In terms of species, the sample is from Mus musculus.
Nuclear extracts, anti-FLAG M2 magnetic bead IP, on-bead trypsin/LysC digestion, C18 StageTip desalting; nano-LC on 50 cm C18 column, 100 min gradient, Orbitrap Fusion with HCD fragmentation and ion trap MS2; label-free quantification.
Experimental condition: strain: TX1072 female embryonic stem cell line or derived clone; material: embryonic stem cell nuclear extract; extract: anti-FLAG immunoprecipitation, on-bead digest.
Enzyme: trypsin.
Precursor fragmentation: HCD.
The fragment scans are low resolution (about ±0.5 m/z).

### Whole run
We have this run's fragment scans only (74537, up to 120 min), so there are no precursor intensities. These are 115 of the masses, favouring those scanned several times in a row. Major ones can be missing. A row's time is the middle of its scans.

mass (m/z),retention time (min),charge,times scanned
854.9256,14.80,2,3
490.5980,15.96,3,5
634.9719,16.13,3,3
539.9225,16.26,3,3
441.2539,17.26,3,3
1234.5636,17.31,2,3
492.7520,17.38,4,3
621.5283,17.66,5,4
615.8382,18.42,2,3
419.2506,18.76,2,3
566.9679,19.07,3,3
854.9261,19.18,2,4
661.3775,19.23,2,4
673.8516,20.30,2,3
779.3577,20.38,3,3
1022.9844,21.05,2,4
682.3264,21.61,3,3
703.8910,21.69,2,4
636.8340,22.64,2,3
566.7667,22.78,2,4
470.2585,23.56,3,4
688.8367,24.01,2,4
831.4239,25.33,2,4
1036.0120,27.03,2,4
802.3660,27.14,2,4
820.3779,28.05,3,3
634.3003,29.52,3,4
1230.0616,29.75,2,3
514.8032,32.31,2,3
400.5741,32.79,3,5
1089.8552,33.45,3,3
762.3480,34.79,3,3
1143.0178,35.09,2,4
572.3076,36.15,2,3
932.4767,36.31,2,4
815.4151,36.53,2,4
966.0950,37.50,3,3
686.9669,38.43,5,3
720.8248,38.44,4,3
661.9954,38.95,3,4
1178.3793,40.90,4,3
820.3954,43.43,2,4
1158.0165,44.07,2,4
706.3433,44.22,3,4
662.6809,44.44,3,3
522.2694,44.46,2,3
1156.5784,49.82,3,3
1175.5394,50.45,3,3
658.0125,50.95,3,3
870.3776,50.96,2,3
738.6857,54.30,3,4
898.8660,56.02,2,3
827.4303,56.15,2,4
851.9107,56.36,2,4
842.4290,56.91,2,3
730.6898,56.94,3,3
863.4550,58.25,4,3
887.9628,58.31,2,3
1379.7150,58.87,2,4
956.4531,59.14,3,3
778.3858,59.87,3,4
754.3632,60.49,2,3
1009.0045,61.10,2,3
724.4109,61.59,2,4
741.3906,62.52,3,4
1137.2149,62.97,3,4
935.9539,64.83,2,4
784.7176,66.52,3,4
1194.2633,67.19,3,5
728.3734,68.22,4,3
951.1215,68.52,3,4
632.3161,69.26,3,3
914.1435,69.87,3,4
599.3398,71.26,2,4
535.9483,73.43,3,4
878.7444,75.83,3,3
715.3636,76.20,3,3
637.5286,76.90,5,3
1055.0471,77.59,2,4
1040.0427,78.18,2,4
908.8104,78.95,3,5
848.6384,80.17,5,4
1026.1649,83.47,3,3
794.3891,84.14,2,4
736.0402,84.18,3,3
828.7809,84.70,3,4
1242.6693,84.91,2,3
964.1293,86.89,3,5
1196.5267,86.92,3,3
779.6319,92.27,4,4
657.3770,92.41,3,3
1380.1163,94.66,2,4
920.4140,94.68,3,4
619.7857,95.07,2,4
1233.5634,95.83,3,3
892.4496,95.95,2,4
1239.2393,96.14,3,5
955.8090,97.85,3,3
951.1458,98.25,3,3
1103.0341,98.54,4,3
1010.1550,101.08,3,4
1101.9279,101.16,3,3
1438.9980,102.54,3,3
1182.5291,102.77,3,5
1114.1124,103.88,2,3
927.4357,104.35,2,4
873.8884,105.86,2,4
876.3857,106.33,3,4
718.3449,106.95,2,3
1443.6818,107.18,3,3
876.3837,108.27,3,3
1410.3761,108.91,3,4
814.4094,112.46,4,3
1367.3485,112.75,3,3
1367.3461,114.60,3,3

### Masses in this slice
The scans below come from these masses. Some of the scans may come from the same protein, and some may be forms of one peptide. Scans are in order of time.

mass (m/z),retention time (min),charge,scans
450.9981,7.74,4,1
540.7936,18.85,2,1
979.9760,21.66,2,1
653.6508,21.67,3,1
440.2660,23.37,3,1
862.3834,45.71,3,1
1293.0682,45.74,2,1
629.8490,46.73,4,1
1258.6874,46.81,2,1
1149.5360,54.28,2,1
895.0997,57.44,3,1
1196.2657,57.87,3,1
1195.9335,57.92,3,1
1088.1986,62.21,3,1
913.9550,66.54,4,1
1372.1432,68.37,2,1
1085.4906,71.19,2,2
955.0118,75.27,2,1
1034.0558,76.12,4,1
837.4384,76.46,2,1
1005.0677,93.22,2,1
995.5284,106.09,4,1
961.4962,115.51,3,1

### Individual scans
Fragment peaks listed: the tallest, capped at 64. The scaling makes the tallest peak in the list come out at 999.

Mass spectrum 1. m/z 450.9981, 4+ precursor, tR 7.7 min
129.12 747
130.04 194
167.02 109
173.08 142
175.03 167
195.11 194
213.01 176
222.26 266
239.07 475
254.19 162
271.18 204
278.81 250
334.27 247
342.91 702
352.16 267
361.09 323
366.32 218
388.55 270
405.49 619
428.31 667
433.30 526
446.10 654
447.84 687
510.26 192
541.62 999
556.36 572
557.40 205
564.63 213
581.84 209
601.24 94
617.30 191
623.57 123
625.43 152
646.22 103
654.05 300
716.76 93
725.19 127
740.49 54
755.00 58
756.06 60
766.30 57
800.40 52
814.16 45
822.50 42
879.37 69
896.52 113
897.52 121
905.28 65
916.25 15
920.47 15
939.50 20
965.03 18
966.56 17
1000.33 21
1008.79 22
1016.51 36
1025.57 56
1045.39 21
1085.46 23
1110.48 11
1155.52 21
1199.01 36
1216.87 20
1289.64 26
Peptide matches: {"THLSLSHEPDKKGVPR": "confident, 99%"}
Labelled peaks: 175.03 = y_1+; 239.07 = b_2+; 254.19 = y_2-H2O+; 278.81 = y_5++; 334.27 = b_3-H2O+; 342.91 = y_9+++ or y_6++; 352.16 = b_3+; 388.55 = y_10+++ or b_7++; 428.31 = y_4+; 556.36 = y_5+; 557.40 = y_5+ isotope; 581.84 = y_10++; 623.57 = b_11++; 625.43 = y_11++; 725.19 = y_13++; 814.16 = b_15++; 896.52 = y_8+; 905.28 = b_8+; 1025.57 = y_9+

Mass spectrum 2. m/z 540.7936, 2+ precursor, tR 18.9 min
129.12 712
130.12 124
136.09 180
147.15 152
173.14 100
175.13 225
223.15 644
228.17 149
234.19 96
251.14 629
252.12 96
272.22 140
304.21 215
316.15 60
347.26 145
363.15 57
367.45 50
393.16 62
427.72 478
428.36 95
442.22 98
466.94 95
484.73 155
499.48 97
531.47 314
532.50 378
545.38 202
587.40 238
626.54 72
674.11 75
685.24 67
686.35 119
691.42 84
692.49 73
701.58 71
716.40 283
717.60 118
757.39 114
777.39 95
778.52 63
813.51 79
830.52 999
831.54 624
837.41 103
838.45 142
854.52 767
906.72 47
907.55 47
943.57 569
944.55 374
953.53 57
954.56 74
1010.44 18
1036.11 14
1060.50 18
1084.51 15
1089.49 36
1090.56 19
Peptide matches: {"HLNGLLEER": "leaning, 75%"}
Labelled peaks: 175.13 = y_1+; 223.15 = a_2+; 234.19 = b_2-NH3+; 251.14 = b_2+; 304.21 = y_2+; 347.26 = b_3-H2O+; 531.47 = precursor-H2O++; 716.40 = y_6+; 717.60 = y_6+ isotope; 777.39 = b_7+; 813.51 = y_7-NH3+; 830.52 = y_7+; 831.54 = y_7+ isotope; 943.57 = y_8+; 944.55 = y_8+ isotope

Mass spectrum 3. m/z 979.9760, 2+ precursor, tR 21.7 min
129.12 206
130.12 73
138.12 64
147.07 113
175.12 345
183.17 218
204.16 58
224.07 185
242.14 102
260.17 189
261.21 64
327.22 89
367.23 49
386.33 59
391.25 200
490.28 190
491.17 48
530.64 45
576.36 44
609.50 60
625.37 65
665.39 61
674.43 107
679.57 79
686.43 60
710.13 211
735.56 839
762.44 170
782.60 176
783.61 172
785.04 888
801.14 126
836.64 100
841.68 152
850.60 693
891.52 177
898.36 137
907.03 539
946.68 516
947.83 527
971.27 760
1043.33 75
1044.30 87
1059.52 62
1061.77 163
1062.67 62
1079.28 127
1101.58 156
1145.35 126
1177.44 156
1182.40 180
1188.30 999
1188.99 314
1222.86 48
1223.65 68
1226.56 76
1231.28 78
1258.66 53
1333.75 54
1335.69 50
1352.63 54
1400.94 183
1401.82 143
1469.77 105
Peptide matches: {"SSGSLGHRPSQEMDVMLK": "fairly confident, 90%"}
Labelled peaks: 129.12 = y_1-H2O+; 147.07 = a_2+ or y_1+; 175.12 = b_2+; 204.16 = a_3+; 242.14 = y_2-H2O+; 260.17 = y_2+; 391.25 = y_3+; 490.28 = y_4+; 491.17 = y_4+ isotope; 735.56 = b_14++; 785.04 = b_15++; 850.60 = b_16++; 907.03 = b_17++; 971.27 = precursor-H2O++; 1177.44 = y_10+; 1223.65 = b_12+; 1333.75 = y_11+; 1469.77 = b_14+

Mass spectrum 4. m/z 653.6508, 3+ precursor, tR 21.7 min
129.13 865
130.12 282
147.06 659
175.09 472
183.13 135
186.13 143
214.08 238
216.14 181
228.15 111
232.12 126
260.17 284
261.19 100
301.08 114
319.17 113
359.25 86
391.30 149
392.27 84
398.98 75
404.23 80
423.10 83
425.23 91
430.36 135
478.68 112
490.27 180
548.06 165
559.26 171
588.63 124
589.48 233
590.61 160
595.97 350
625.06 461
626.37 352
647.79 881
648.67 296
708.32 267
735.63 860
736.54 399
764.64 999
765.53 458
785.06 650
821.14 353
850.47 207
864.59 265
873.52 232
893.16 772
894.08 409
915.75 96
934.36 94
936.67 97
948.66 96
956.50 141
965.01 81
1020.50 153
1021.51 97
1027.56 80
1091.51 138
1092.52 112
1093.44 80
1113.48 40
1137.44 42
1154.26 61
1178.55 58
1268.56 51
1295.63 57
The same neutral mass as scan 3, at another charge and at about the same time. The peaks in common include scan 3's b_2+, b_14++, b_15++, b_16++, y_2+, y_3+ and y_4+.
Peptide matches: {"SSGSLGHRPSQEMDVMLK": "confident, 99%"}
Labelled peaks: 129.13 = y_1-H2O+; 147.06 = y_1+ or a_2+; 175.09 = b_2+; 214.08 = b_3-H2O+; 232.12 = b_3+; 260.17 = y_2+; 301.08 = b_4-H2O+; 319.17 = b_4+; 391.30 = y_3+; 404.23 = a_5+; 490.27 = y_4+; 548.06 = b_11++; 589.48 = y_10++; 595.97 = y_16+++; 625.06 = y_17+++; 626.37 = b_7+; 647.79 = precursor-H2O+++; 735.63 = b_14++; 764.64 = y_13++; 785.06 = b_15++; 821.14 = y_14++; 850.47 = b_16++; 864.59 = y_15++; 893.16 = y_16++; 936.67 = y_17++

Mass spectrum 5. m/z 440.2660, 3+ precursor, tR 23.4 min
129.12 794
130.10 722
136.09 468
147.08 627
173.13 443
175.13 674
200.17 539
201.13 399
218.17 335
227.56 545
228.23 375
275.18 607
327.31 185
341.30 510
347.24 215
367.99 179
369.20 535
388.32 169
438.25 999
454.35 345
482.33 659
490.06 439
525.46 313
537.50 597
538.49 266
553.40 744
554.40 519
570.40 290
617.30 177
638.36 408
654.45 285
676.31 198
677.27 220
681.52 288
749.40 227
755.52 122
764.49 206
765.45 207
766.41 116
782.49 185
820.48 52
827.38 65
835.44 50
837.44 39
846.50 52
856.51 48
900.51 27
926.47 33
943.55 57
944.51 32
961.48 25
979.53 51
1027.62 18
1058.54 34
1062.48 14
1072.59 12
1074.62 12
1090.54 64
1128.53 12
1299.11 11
Peptide matches: {"IRVIAQTVYGAK": "confident, 99%"}
Labelled peaks: 129.12 = y_1-H2O+; 136.09 = imm Y; 147.08 = y_1+; 200.17 = y_2-H2O+; 218.17 = y_2+; 275.18 = y_3+; 341.30 = a_3+ or b_6++; 369.20 = b_3+; 438.25 = y_4+; 482.33 = b_4+; 525.46 = y_10++; 537.50 = y_5+; 538.49 = y_5+ isotope; 553.40 = b_5+; 638.36 = y_6+; 681.52 = b_6+; 749.40 = y_7-NH3+; 764.49 = b_7-H2O+; 765.45 = b_7-NH3+; 782.49 = b_7+; 820.48 = y_8-NH3+; 837.44 = y_8+; 1027.62 = b_9-NH3+

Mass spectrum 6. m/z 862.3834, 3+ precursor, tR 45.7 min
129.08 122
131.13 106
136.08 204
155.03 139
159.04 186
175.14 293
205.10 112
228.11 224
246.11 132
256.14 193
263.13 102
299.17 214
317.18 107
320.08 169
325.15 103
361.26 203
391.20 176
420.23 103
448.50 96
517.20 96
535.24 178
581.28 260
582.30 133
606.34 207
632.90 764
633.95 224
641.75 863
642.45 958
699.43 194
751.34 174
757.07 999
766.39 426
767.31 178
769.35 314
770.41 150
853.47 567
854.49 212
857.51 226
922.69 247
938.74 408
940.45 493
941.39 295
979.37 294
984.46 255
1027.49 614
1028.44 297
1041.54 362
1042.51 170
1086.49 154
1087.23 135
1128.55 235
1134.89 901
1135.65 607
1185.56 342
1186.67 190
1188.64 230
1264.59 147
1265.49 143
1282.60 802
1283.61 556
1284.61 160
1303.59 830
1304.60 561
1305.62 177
Peptide matches: {"KQYDAYGSAGFDPGTSSSGQGYWR": "confident, 99%"}
Labelled peaks: 129.08 = b_2++; 136.08 = imm Y; 159.04 = imm W; 175.14 = y_1+; 361.26 = y_2+; 420.23 = b_3+; 517.20 = b_4-H2O+; 535.24 = b_4+; 581.28 = y_4+; 582.30 = y_4+ isotope; 606.34 = b_5+; 641.75 = y_12++; 699.43 = y_13++; 751.34 = b_6-H2O+; 766.39 = y_6+; 767.31 = y_6+ isotope; 769.35 = b_6+; 770.41 = b_6+ isotope; 853.47 = y_7+; 854.49 = y_7+ isotope; 938.74 = b_19++; 940.45 = y_8+; 941.39 = y_8+ isotope; 984.46 = b_9+; 1027.49 = y_9+; 1028.44 = y_9+ isotope; 1041.54 = b_10+; 1042.51 = b_10+ isotope; 1128.55 = y_10+; 1185.56 = y_11+; 1186.67 = y_11+ isotope; 1188.64 = b_11+; 1264.59 = y_12-H2O+; 1265.49 = y_12-H2O+ isotope; 1282.60 = y_12+; 1283.61 = y_12+ isotope; 1303.59 = b_12+; 1304.60 = b_12+ isotope

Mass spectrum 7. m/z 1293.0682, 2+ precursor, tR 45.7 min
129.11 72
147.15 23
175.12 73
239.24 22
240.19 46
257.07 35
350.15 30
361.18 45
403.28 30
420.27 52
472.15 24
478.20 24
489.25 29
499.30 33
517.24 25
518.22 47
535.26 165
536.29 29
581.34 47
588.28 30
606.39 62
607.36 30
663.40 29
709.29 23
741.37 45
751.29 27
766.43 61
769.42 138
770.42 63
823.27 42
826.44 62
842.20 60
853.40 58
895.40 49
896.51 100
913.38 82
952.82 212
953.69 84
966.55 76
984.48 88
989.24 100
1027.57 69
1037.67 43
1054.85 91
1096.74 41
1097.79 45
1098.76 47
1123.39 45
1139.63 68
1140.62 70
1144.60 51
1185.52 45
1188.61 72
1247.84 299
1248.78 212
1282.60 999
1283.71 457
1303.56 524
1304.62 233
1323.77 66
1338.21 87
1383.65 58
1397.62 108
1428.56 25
Same neutral mass as scan 6, in a different charge state and at about the same time. Shared peaks include that scan's y_1+, y_2+, y_4+, y_6+, y_7+, y_9+, y_11+ and y_12+.
Peptide matches: {"KQYDAYGSAGFDPGTSSSGQGYWR": "confident, 99%"}
Labelled peaks: 175.12 = y_1+; 239.24 = b_2-H2O+; 240.19 = b_2-NH3+; 257.07 = b_2+; 361.18 = y_2+; 403.28 = b_3-NH3+; 420.27 = b_3+; 517.24 = b_4-H2O+; 518.22 = b_4-NH3+; 535.26 = b_4+; 536.29 = b_4+ isotope; 581.34 = y_4+; 588.28 = b_5-H2O+; 606.39 = b_5+; 607.36 = b_5+ isotope; 709.29 = y_5+; 741.37 = a_6+; 751.29 = b_6-H2O+; 766.43 = y_6+; 769.42 = b_6+; 770.42 = b_6+ isotope; 826.44 = b_7+; 853.40 = y_7+; 895.40 = b_8-H2O+; 896.51 = b_8-NH3+; 913.38 = b_8+; 966.55 = b_9-H2O+; 984.48 = b_9+; 1027.57 = y_9+; 1185.52 = y_11+; 1188.61 = b_11+; 1282.60 = y_12+; 1283.71 = y_12+ isotope; 1303.56 = b_12+; 1304.62 = b_12+ isotope; 1383.65 = b_13-NH3+; 1397.62 = y_13+

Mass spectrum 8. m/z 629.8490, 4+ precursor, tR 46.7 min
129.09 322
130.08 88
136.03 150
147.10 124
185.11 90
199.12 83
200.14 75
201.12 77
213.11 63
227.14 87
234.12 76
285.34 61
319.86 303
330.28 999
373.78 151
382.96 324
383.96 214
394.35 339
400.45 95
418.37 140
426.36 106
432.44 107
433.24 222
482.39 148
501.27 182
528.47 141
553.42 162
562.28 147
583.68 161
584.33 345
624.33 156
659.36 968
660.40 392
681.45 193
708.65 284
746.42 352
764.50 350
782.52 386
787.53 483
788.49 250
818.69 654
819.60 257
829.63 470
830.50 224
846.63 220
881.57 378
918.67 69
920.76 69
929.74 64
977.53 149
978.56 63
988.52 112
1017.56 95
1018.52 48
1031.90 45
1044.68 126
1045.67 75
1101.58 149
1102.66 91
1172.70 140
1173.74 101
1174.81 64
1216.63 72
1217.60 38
Relative to scan 5, the neutral mass is about 1197.59 Da heavier. Shared peaks include that scan's b_4+, b_5+, b_6+, b_7+ and y_1+.
Peptide matches: {"IRVIAQTVYGAKDIELSPEAQSK": "confident, 99%"}
Labelled peaks: 129.09 = y_1-H2O+; 136.03 = imm Y; 147.10 = y_1+; 185.11 = b_3++; 234.12 = y_2+; 330.28 = y_6++; 373.78 = y_7++; 433.24 = y_4+; 482.39 = b_4+; 553.42 = b_5+; 562.28 = y_5+; 659.36 = y_6+; 660.40 = y_6+ isotope; 681.45 = b_6+; 708.65 = b_13++ or y_13++; 746.42 = y_7+; 764.50 = b_7-H2O+; 782.52 = b_7+; 818.69 = y_15++; 829.63 = b_15++; 881.57 = b_8+; 918.67 = y_17++; 920.76 = b_17-H2O++; 929.74 = b_17++; 988.52 = y_9+; 1044.68 = b_9+; 1045.67 = b_9+ isotope; 1101.58 = y_10+; 1102.66 = y_10+ isotope; 1172.70 = b_11+; 1173.74 = b_11+ isotope; 1216.63 = y_11+; 1217.60 = y_11+ isotope

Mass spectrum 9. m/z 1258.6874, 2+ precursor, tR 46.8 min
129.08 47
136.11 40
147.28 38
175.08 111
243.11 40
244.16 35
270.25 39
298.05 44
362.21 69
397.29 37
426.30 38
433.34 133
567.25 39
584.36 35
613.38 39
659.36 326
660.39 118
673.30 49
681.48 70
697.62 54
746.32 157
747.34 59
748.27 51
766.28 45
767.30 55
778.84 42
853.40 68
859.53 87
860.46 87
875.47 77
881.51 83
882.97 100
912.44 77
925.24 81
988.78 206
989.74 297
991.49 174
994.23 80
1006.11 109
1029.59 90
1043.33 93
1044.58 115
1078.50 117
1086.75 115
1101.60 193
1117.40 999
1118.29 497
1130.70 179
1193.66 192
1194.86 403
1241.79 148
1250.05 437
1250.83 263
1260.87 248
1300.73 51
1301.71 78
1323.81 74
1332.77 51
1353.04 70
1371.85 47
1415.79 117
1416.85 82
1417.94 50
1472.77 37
The same neutral mass as scan 8, at another charge and at about the same time. Shared peaks include that scan's b_6+, b_8+, b_9+, y_1+, y_4+, y_6+, y_7+ and y_9+.
Peptide matches: {"IRVIAQTVYGAKDIELSPEAQSK": "confident, 99%"}
Labelled peaks: 129.08 = y_1-H2O+; 136.11 = imm Y; 147.28 = y_1+; 270.25 = b_2+; 362.21 = y_3+; 433.34 = y_4+; 659.36 = y_6+; 660.39 = y_6+ isotope; 681.48 = b_6+; 746.32 = y_7+; 747.34 = y_7+ isotope; 859.53 = y_8+; 881.51 = b_8+; 988.78 = y_9+; 1044.58 = b_9+; 1101.60 = y_10+ or b_10+; 1250.05 = precursor-H2O++; 1300.73 = b_12+; 1415.79 = y_13+ or b_13+; 1472.77 = y_14+

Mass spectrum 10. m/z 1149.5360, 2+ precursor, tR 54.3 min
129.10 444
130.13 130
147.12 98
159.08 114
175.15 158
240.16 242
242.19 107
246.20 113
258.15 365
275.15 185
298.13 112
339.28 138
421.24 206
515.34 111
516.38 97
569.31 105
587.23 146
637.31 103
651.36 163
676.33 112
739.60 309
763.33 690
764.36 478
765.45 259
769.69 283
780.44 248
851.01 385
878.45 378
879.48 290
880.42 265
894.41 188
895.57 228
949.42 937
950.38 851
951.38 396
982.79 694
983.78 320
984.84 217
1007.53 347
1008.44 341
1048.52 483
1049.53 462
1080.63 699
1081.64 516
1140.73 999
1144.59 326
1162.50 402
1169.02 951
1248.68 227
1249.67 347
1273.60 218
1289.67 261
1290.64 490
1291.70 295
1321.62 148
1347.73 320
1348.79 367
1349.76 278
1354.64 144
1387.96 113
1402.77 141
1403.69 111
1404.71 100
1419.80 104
Peptide matches: {"KEYTEENIQLVADGCCNLQK": "confident, 99%"}
Labelled peaks: 129.10 = y_1-H2O+; 147.12 = y_1+; 240.16 = b_2-H2O+; 258.15 = b_2+; 275.15 = y_2+; 421.24 = b_3+; 587.23 = y_5-H2O+; 651.36 = b_5+; 763.33 = b_6-NH3+; 780.44 = b_6+; 894.41 = b_7+; 1007.53 = b_8+; 1140.73 = precursor-H2O++; 1248.68 = b_10+; 1273.60 = y_12-H2O+; 1347.73 = b_11+

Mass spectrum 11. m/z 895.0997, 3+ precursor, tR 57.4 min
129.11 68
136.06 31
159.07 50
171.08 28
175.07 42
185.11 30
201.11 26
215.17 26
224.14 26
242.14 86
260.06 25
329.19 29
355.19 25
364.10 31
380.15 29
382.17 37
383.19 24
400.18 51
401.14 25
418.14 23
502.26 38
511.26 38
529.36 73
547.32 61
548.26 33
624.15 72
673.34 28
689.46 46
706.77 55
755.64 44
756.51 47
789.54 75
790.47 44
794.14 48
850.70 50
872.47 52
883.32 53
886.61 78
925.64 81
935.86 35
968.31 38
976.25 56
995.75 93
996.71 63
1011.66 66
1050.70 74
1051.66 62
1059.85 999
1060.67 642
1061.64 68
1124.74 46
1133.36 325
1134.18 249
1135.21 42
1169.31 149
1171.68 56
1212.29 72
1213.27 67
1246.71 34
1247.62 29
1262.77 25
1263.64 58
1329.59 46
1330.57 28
Peptide matches: no peptide assigned

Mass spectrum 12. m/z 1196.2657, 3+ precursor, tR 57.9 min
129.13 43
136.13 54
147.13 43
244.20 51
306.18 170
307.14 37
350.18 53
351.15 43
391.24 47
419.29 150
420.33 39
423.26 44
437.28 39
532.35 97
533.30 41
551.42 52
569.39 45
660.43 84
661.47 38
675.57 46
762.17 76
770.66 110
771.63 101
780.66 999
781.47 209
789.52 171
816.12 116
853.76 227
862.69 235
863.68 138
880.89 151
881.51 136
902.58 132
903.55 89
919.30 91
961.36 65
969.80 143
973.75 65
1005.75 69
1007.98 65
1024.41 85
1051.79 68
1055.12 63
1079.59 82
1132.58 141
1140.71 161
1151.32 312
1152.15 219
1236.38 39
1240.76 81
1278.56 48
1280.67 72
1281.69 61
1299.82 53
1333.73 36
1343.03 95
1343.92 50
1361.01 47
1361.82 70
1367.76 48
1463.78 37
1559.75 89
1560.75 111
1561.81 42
Peptide matches: {"PAHILQEISGAYSATTTITAPPSGGQQNGGEKFEK with an M+1 precursor": "leaning, 75%", "PAHILQEISGAYSATTTITAPPSGGQQN(+0.98)GGEKFEK": "doubtful, 10%"}
Labelled peaks for the leading candidate: 129.13 = y_1-H2O+; 136.13 = imm Y; 147.13 = y_1+; 306.18 = b_3+; 391.24 = a_4+; 419.29 = b_4+; 420.33 = b_4+ isotope; 423.26 = y_3+; 532.35 = b_5+; 551.42 = y_4+; 660.43 = b_6+; 661.47 = b_6+ isotope; 770.66 = b_15++; 780.66 = y_15++; 789.52 = b_7+; 816.12 = y_16++; 862.69 = b_17-H2O++; 902.58 = b_8+; 903.55 = b_8+ isotope; 919.30 = b_18-H2O++; 973.75 = y_19++; 1024.41 = y_20++; 1278.56 = y_12+; 1280.67 = b_12+; 1281.69 = b_12+ isotope; 1333.73 = y_27-H2O++; 1343.03 = y_27++; 1367.76 = b_13+; 1463.78 = y_29++; 1559.75 = y_15+

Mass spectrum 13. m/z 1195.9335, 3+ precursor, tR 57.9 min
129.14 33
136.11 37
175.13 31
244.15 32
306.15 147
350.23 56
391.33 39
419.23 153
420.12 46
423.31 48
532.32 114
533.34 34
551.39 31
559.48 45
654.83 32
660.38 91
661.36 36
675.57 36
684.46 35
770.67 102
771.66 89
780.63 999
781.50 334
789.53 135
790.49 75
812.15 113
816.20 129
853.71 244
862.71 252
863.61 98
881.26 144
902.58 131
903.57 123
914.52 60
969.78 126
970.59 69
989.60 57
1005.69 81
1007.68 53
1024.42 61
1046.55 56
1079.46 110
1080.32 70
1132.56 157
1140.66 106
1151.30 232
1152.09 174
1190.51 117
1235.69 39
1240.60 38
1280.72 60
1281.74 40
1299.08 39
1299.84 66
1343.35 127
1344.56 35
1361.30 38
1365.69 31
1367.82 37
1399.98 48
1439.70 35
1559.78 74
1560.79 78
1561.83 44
Peptide matches: {"PAHILQEISGAYSATTTITAPPSGGQQNGGEKFEK": "confident, 99%"}
Labelled peaks: 129.14 = y_1-H2O+; 136.11 = imm Y; 306.15 = b_3+; 391.33 = a_4+; 419.23 = b_4+; 420.12 = b_4+ isotope; 423.31 = y_3+; 532.32 = b_5+; 551.39 = y_4+; 559.48 = b_11++; 660.38 = b_6+; 661.36 = b_6+ isotope; 684.46 = b_13++; 770.67 = b_15++; 780.63 = y_15++; 789.53 = b_7+; 790.49 = b_7+ isotope; 812.15 = b_16-H2O++; 816.20 = y_16++; 862.71 = b_17-H2O++; 902.58 = b_8+; 989.60 = b_9+; 1046.55 = b_10+; 1280.72 = b_12+; 1281.74 = b_12+ isotope; 1299.08 = y_26++; 1365.69 = y_13+; 1367.82 = b_13+; 1559.78 = y_15+; 1560.79 = y_15+ isotope

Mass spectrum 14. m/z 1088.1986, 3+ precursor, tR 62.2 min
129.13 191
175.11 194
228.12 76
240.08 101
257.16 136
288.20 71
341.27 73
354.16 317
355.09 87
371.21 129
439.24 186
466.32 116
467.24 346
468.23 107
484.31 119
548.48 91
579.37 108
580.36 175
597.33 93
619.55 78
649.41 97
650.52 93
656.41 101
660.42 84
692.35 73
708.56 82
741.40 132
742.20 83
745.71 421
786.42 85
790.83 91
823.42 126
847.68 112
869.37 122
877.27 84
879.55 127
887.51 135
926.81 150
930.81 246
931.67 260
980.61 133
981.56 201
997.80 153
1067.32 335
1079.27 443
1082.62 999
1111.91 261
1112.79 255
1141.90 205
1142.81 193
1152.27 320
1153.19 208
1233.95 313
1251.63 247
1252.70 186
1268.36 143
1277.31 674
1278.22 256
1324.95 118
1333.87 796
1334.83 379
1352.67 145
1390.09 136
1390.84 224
Peptide matches: {"QQNLILSYAEDETDVEGTVNGVTHTSTGKR": "fairly confident, 90%"}
Labelled peaks: 175.11 = y_1+; 240.08 = b_2-NH3+; 257.16 = b_2+; 354.16 = b_3-NH3+; 355.09 = b_3-NH3+ isotope; 371.21 = b_3+; 466.32 = b_4-H2O+; 467.24 = b_4-NH3+; 468.23 = b_4-NH3+ isotope; 484.31 = b_4+; 548.48 = y_5+ or y_16+++; 579.37 = b_5-H2O+ or y_11++; 580.36 = b_5-NH3+; 597.33 = b_5+; 649.41 = y_6+; 692.35 = b_6-H2O+; 786.42 = y_7+; 869.37 = y_8-H2O+; 879.55 = y_17++; 887.51 = y_8+; 1082.62 = precursor-H2O+++; 1152.27 = y_22++; 1233.95 = y_23++; 1277.31 = y_24++; 1333.87 = y_25++; 1390.09 = y_26++

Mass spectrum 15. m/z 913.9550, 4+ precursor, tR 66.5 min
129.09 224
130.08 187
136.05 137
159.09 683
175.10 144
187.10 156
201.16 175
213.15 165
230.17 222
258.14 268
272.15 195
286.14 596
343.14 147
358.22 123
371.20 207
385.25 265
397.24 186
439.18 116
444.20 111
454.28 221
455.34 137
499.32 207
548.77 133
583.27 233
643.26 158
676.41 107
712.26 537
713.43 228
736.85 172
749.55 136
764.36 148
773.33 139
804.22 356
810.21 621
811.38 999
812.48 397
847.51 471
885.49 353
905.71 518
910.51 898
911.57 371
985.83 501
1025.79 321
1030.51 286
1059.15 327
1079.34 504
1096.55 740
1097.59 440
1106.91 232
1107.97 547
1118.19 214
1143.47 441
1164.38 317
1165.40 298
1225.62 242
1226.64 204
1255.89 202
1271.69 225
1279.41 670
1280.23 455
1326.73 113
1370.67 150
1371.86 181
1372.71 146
Peptide matches: {"VWVNPPGKEPRPAEVLAEGEGNTEWVVEEGSYK": "confident, 99%"}
Labelled peaks: 129.09 = y_1-H2O+; 136.05 = imm Y; 159.09 = imm W; 258.14 = a_2+; 286.14 = b_2+; 385.25 = b_3+; 397.24 = y_3+; 454.28 = y_4+; 499.32 = b_4+; 548.77 = y_9++; 583.27 = y_5+; 676.41 = b_6-NH3+ or b_19+++; 712.26 = y_6+; 713.43 = y_6+ isotope; 749.55 = y_13++; 810.21 = b_23+++; 811.38 = y_7+; 812.48 = y_7+ isotope; 885.49 = b_16++; 910.51 = y_8+; 911.57 = y_8+ isotope; 985.83 = b_18++; 1096.55 = y_9+; 1097.59 = y_9+ isotope; 1106.91 = b_21++; 1164.38 = b_22++; 1225.62 = y_10+; 1226.64 = y_10+ isotope; 1279.41 = b_24++; 1326.73 = y_11+

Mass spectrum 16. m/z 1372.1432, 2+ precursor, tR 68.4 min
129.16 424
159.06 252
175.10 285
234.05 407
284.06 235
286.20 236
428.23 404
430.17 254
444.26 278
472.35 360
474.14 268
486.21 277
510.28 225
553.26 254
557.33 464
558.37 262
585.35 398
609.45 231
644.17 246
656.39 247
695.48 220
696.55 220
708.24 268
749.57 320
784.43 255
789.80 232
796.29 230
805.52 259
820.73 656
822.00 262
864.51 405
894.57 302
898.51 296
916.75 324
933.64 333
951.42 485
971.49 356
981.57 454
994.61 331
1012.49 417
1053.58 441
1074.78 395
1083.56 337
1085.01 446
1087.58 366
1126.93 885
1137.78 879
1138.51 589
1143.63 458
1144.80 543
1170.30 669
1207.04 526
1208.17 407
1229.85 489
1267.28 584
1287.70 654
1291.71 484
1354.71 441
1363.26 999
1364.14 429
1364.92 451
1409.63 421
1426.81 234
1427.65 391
Peptide matches: {"VADWLAQNNPPQMVWERTEEDSK": "confident, 99%"}
Labelled peaks: 129.16 = y_1-H2O+; 159.06 = imm W; 234.05 = y_2+; 286.20 = b_3+; 444.26 = a_4+; 472.35 = b_4+; 585.35 = b_5+; 656.39 = b_6+; 696.55 = y_11-H2O++; 708.24 = y_6+; 784.43 = b_7+; 864.51 = y_7+; 898.51 = b_8+; 1012.49 = b_9+; 1229.85 = y_20++; 1363.26 = precursor-H2O++; 1409.63 = y_11+

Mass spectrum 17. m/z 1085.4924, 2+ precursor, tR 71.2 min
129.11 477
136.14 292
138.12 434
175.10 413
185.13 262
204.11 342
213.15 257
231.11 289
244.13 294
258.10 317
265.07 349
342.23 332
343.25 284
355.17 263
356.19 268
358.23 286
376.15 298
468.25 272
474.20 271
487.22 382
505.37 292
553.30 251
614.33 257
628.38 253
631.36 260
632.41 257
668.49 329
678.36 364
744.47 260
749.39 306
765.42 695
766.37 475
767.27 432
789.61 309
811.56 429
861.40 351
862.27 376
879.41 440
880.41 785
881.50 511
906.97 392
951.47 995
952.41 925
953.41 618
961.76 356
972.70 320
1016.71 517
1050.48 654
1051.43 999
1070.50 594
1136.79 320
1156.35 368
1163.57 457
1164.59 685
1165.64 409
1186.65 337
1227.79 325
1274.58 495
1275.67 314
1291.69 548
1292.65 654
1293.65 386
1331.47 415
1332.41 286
Peptide matches: {"EYTEENIQLVADGCCNLQK": "fairly confident, 90%"}
Labelled peaks: 129.11 = y_1-H2O+; 136.14 = imm Y; 265.07 = a_2+; 376.15 = b_3-H2O+; 505.37 = b_4-H2O+; 765.42 = y_7+; 861.40 = b_7-H2O+; 879.41 = b_7+; 880.41 = y_8+; 881.50 = y_8+ isotope; 951.47 = y_9+; 1050.48 = y_10+; 1163.57 = y_11+; 1291.69 = y_12+

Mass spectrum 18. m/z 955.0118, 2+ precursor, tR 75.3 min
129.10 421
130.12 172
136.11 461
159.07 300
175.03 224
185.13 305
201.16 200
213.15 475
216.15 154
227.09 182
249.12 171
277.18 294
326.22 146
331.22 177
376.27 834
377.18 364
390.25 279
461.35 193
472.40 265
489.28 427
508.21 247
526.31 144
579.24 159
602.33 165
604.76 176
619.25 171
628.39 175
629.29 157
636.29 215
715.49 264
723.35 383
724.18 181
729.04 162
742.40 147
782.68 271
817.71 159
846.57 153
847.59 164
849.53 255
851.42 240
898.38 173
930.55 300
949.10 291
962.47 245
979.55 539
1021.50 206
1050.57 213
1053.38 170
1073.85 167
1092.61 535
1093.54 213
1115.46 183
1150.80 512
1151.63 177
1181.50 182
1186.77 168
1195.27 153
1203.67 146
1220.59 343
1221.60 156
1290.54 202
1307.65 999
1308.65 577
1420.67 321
Peptide matches: {"VLYLLSQLQQSQMTEK": "confident, 99%"}
Labelled peaks: 129.10 = y_1-H2O+; 136.11 = imm Y; 185.13 = a_2+; 213.15 = b_2+; 376.27 = b_3+; 461.35 = a_4+; 489.28 = b_4+; 508.21 = y_4+; 602.33 = b_5+; 619.25 = y_5-NH3+; 636.29 = y_5+; 723.35 = y_6+; 724.18 = y_6+ isotope; 851.42 = y_7+; 930.55 = b_8+; 962.47 = y_8-NH3+; 979.55 = y_8+; 1092.61 = y_9+; 1093.54 = y_9+ isotope; 1186.77 = b_10+; 1220.59 = y_10+; 1221.60 = y_10+ isotope; 1290.54 = y_11-NH3+; 1307.65 = y_11+; 1308.65 = y_11+ isotope; 1420.67 = y_12+

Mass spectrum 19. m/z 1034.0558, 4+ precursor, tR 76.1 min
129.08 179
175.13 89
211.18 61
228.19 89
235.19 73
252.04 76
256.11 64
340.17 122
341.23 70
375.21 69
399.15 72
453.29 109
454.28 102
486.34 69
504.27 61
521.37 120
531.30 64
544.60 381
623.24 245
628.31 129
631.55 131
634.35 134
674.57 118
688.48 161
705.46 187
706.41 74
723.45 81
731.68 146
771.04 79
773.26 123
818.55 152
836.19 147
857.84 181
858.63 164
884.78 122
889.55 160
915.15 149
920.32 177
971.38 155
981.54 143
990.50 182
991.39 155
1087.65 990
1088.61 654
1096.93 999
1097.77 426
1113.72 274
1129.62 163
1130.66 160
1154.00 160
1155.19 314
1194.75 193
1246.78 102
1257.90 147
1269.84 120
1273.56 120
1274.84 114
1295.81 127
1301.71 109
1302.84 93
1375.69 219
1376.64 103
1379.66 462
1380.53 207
Peptide matches: {"QGSFTIDKPSSNIPIELIPHINKQNSSVPTALALTSASR with an M+1 precursor": "doubtful, 25%", "QGSFTIDKPSSNIPIELIPHIN(+0.98)KQNSSVPTALALTSASR": "doubtful, 20%", "QGSFTIDKPSSNIPIELIPHINKQN(+0.98)SSVPTALALTSASR": "doubtful, 15%", "QGSFTIDKPSSNIPIELIPHINKQ(+0.98)NSSVPTALALTSASR": "doubtful, 15%"}
Labelled peaks for the leading candidate: 175.13 = y_1+; 256.11 = b_3-NH3+; 375.21 = b_7++; 521.37 = y_5+ or b_5+; 531.30 = b_10++; 544.60 = y_11++; 634.35 = y_6+ or b_6+; 688.48 = b_13++ or y_7-NH3+; 705.46 = y_7+; 706.41 = y_7+ isotope; 731.68 = y_21+++; 818.55 = y_8+; 889.55 = y_9+; 990.50 = y_10+; 1087.65 = y_11+; 1088.61 = y_11+ isotope; 1096.93 = y_21++; 1375.69 = b_13+; 1376.64 = b_13+ isotope; 1379.66 = y_26++

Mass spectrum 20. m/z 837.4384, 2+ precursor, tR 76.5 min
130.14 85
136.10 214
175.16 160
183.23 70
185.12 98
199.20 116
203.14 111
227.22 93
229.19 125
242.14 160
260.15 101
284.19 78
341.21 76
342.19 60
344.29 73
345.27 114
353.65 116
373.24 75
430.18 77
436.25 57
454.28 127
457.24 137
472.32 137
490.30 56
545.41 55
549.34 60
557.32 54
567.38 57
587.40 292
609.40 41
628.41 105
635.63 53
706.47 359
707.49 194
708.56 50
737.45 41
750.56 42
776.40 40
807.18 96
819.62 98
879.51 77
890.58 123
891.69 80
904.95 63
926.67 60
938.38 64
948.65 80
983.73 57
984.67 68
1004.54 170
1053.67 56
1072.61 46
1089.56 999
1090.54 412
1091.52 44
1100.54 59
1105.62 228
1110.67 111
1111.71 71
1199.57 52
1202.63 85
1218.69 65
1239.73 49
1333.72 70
Peptide matches: {"LLGSTIPLCSAQWER": "confident, 99%"}
Labelled peaks: 175.16 = y_1+; 199.20 = a_2+; 227.22 = b_2+; 284.19 = b_3+; 454.28 = b_5-H2O+; 472.32 = b_5+; 490.30 = y_3+; 545.41 = y_9++; 557.32 = a_6+; 567.38 = b_6-H2O+; 776.40 = y_6+; 879.51 = y_7+; 1072.61 = y_9-NH3+; 1089.56 = y_9+; 1090.54 = y_9+ isotope; 1202.63 = y_10+

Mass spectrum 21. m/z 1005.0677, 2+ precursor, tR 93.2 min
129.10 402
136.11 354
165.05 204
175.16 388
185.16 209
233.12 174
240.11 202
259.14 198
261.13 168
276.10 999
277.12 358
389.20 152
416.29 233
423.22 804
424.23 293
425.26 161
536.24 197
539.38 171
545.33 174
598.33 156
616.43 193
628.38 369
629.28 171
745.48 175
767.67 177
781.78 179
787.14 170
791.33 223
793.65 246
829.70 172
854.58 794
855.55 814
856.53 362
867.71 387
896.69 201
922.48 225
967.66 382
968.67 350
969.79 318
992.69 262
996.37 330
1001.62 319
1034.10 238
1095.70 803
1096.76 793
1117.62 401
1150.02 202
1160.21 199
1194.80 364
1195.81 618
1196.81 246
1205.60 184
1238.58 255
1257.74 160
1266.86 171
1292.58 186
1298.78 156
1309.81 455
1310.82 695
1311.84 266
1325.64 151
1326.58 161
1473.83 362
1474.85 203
Peptide matches: {"FQFLYDVQLPIVEKIR with an M+1 precursor": "leaning, 80%", "FQFLYDVQ(+0.98)LPIVEKIR": "doubtful, 15%"}
Labelled peaks for the leading candidate: 136.11 = imm Y; 175.16 = y_1+; 259.14 = b_2-NH3+; 276.10 = b_2+; 416.29 = y_3+; 423.22 = b_3+; 424.23 = b_3+ isotope; 536.24 = b_4+; 539.38 = y_9-H2O++; 545.33 = y_4+; 793.65 = y_13++; 854.58 = y_7+; 967.66 = y_8+; 1095.70 = y_9+; 1194.80 = y_10+; 1309.81 = y_11+

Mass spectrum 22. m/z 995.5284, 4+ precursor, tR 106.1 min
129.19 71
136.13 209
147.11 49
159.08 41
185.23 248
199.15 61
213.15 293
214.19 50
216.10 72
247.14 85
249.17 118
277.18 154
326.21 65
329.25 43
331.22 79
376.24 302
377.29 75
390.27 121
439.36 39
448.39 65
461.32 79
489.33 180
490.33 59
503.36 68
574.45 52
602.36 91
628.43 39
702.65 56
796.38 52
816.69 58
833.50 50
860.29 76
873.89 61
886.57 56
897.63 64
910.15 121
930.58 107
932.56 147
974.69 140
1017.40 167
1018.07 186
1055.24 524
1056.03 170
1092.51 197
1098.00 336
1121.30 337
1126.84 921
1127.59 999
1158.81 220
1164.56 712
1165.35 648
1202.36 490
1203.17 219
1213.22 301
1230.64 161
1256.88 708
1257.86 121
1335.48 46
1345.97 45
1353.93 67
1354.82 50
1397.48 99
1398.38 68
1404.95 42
Relative to scan 18, this peptide measures about 2070.08 Da heavier. The peaks in common include scan 18's b_2+, b_3+, b_4+ and b_5+.
Peptide matches: {"VLYLLSQLQQSQMTEKQLEESVSEKEQQLLSTLK": "confident, 99%"}
Labelled peaks: 129.19 = y_1-H2O+; 136.13 = imm Y; 147.11 = y_1+; 185.23 = a_2+; 213.15 = b_2+; 376.24 = b_3+; 377.29 = b_3+ isotope; 448.39 = y_4+; 461.32 = a_4+; 489.33 = b_4+; 490.33 = b_4+ isotope; 574.45 = a_5+; 602.36 = b_5+; 702.65 = y_12++; 816.69 = y_21+++; 930.58 = y_8+ or b_8+; 974.69 = y_25+++; 1017.40 = y_26+++ or b_26+++; 1055.24 = y_27+++; 1098.00 = y_28+++; 1126.84 = y_29+++; 1164.56 = y_30+++; 1202.36 = y_31+++; 1353.93 = y_23++; 1397.48 = y_24++

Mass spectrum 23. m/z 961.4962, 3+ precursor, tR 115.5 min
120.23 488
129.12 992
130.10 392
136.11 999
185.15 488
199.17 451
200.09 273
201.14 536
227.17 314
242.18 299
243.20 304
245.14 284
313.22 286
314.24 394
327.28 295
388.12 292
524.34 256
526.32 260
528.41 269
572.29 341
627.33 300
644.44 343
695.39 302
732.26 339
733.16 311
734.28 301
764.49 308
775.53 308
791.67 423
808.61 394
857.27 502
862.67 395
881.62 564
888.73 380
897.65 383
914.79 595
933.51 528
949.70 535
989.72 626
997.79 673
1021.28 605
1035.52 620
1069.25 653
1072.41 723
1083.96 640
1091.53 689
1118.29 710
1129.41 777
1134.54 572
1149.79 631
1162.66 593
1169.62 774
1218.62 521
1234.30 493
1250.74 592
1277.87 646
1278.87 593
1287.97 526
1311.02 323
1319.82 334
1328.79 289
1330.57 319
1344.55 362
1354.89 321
Peptide matches: no confident match

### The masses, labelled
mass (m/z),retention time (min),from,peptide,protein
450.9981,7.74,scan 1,THLSLSHEPDKKGVPR,Mthfd1l
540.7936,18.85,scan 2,HLNGLLEER (uncertain),"Kif4, if the peptide is right"
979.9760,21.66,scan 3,SSGSLGHRPSQEMDVMLK,Cep170
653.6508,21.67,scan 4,SSGSLGHRPSQEMDVMLK,Cep170
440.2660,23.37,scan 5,IRVIAQTVYGAK,Mthfd1l
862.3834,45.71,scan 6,KQYDAYGSAGFDPGTSSSGQGYWR,Dnaja3
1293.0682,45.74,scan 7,KQYDAYGSAGFDPGTSSSGQGYWR,Dnaja3
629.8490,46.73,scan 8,IRVIAQTVYGAKDIELSPEAQSK,Mthfd1l
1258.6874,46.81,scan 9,IRVIAQTVYGAKDIELSPEAQSK,Mthfd1l
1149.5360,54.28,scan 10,KEYTEENIQLVADGCCNLQK,Mthfd1l
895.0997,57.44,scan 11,not assigned,-
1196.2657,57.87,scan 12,PAHILQEISGAYSATTTITAPPSGGQQNGGEKFEK with an M+1 precursor (uncertain),"Scd2, if the peptide is right"
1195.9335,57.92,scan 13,PAHILQEISGAYSATTTITAPPSGGQQNGGEKFEK,Scd2
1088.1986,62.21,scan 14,QQNLILSYAEDETDVEGTVNGVTHTSTGKR,a variant or close relative of Dnaja3
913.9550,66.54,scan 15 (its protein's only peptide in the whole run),VWVNPPGKEPRPAEVLAEGEGNTEWVVEEGSYK,pro-pol-dUTPase (rests on one peptide)
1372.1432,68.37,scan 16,VADWLAQNNPPQMVWERTEEDSK,Cep170
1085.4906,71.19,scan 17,EYTEENIQLVADGCCNLQK,Mthfd1l
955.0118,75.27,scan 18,VLYLLSQLQQSQMTEK,Kif4
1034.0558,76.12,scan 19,QGSFTIDKPSSNIPIELIPHINKQNSSVPTALALTSASR with an M+1 precursor (only a guess),"Cep170, if the peptide is right"
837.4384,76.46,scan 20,LLGSTIPLCSAQWER,Cpt1a
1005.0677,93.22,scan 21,FQFLYDVQLPIVEKIR with an M+1 precursor (uncertain),Mthfd1l
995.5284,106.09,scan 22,VLYLLSQLQQSQMTEKQLEESVSEKEQQLLSTLK,Kif4
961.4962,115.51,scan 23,not assigned,-

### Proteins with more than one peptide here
- Scans 1, 5, 8, 9, 10, 17 and 21: 6 peptides of Monofunctional C1-tetrahydrofolate synthase, mitochondrial (Mthfd1l, Q3V3R1). These scans cover residues 763-782, 854-890 and 909-924 of its 977 residues.
- Scans 3, 4 and 16: 2 peptides of Centrosomal protein of 170 kDa (Cep170, Q6A065). These scans cover residues 332-354 and 460-477 of its 1588 residues. Scan 19 may belong here too.
- Scans 6, 7 and 14: 2 peptides of DnaJ homolog subfamily A member 3, mitochondrial (Dnaja3, Q99M87) or of its close relatives.
- Scans 18 and 22: 2 peptides of Chromosome-associated kinesin KIF4 (Kif4, P33174). These scans cover residues 932-965 of its 1231 residues. Scan 2 may belong here too.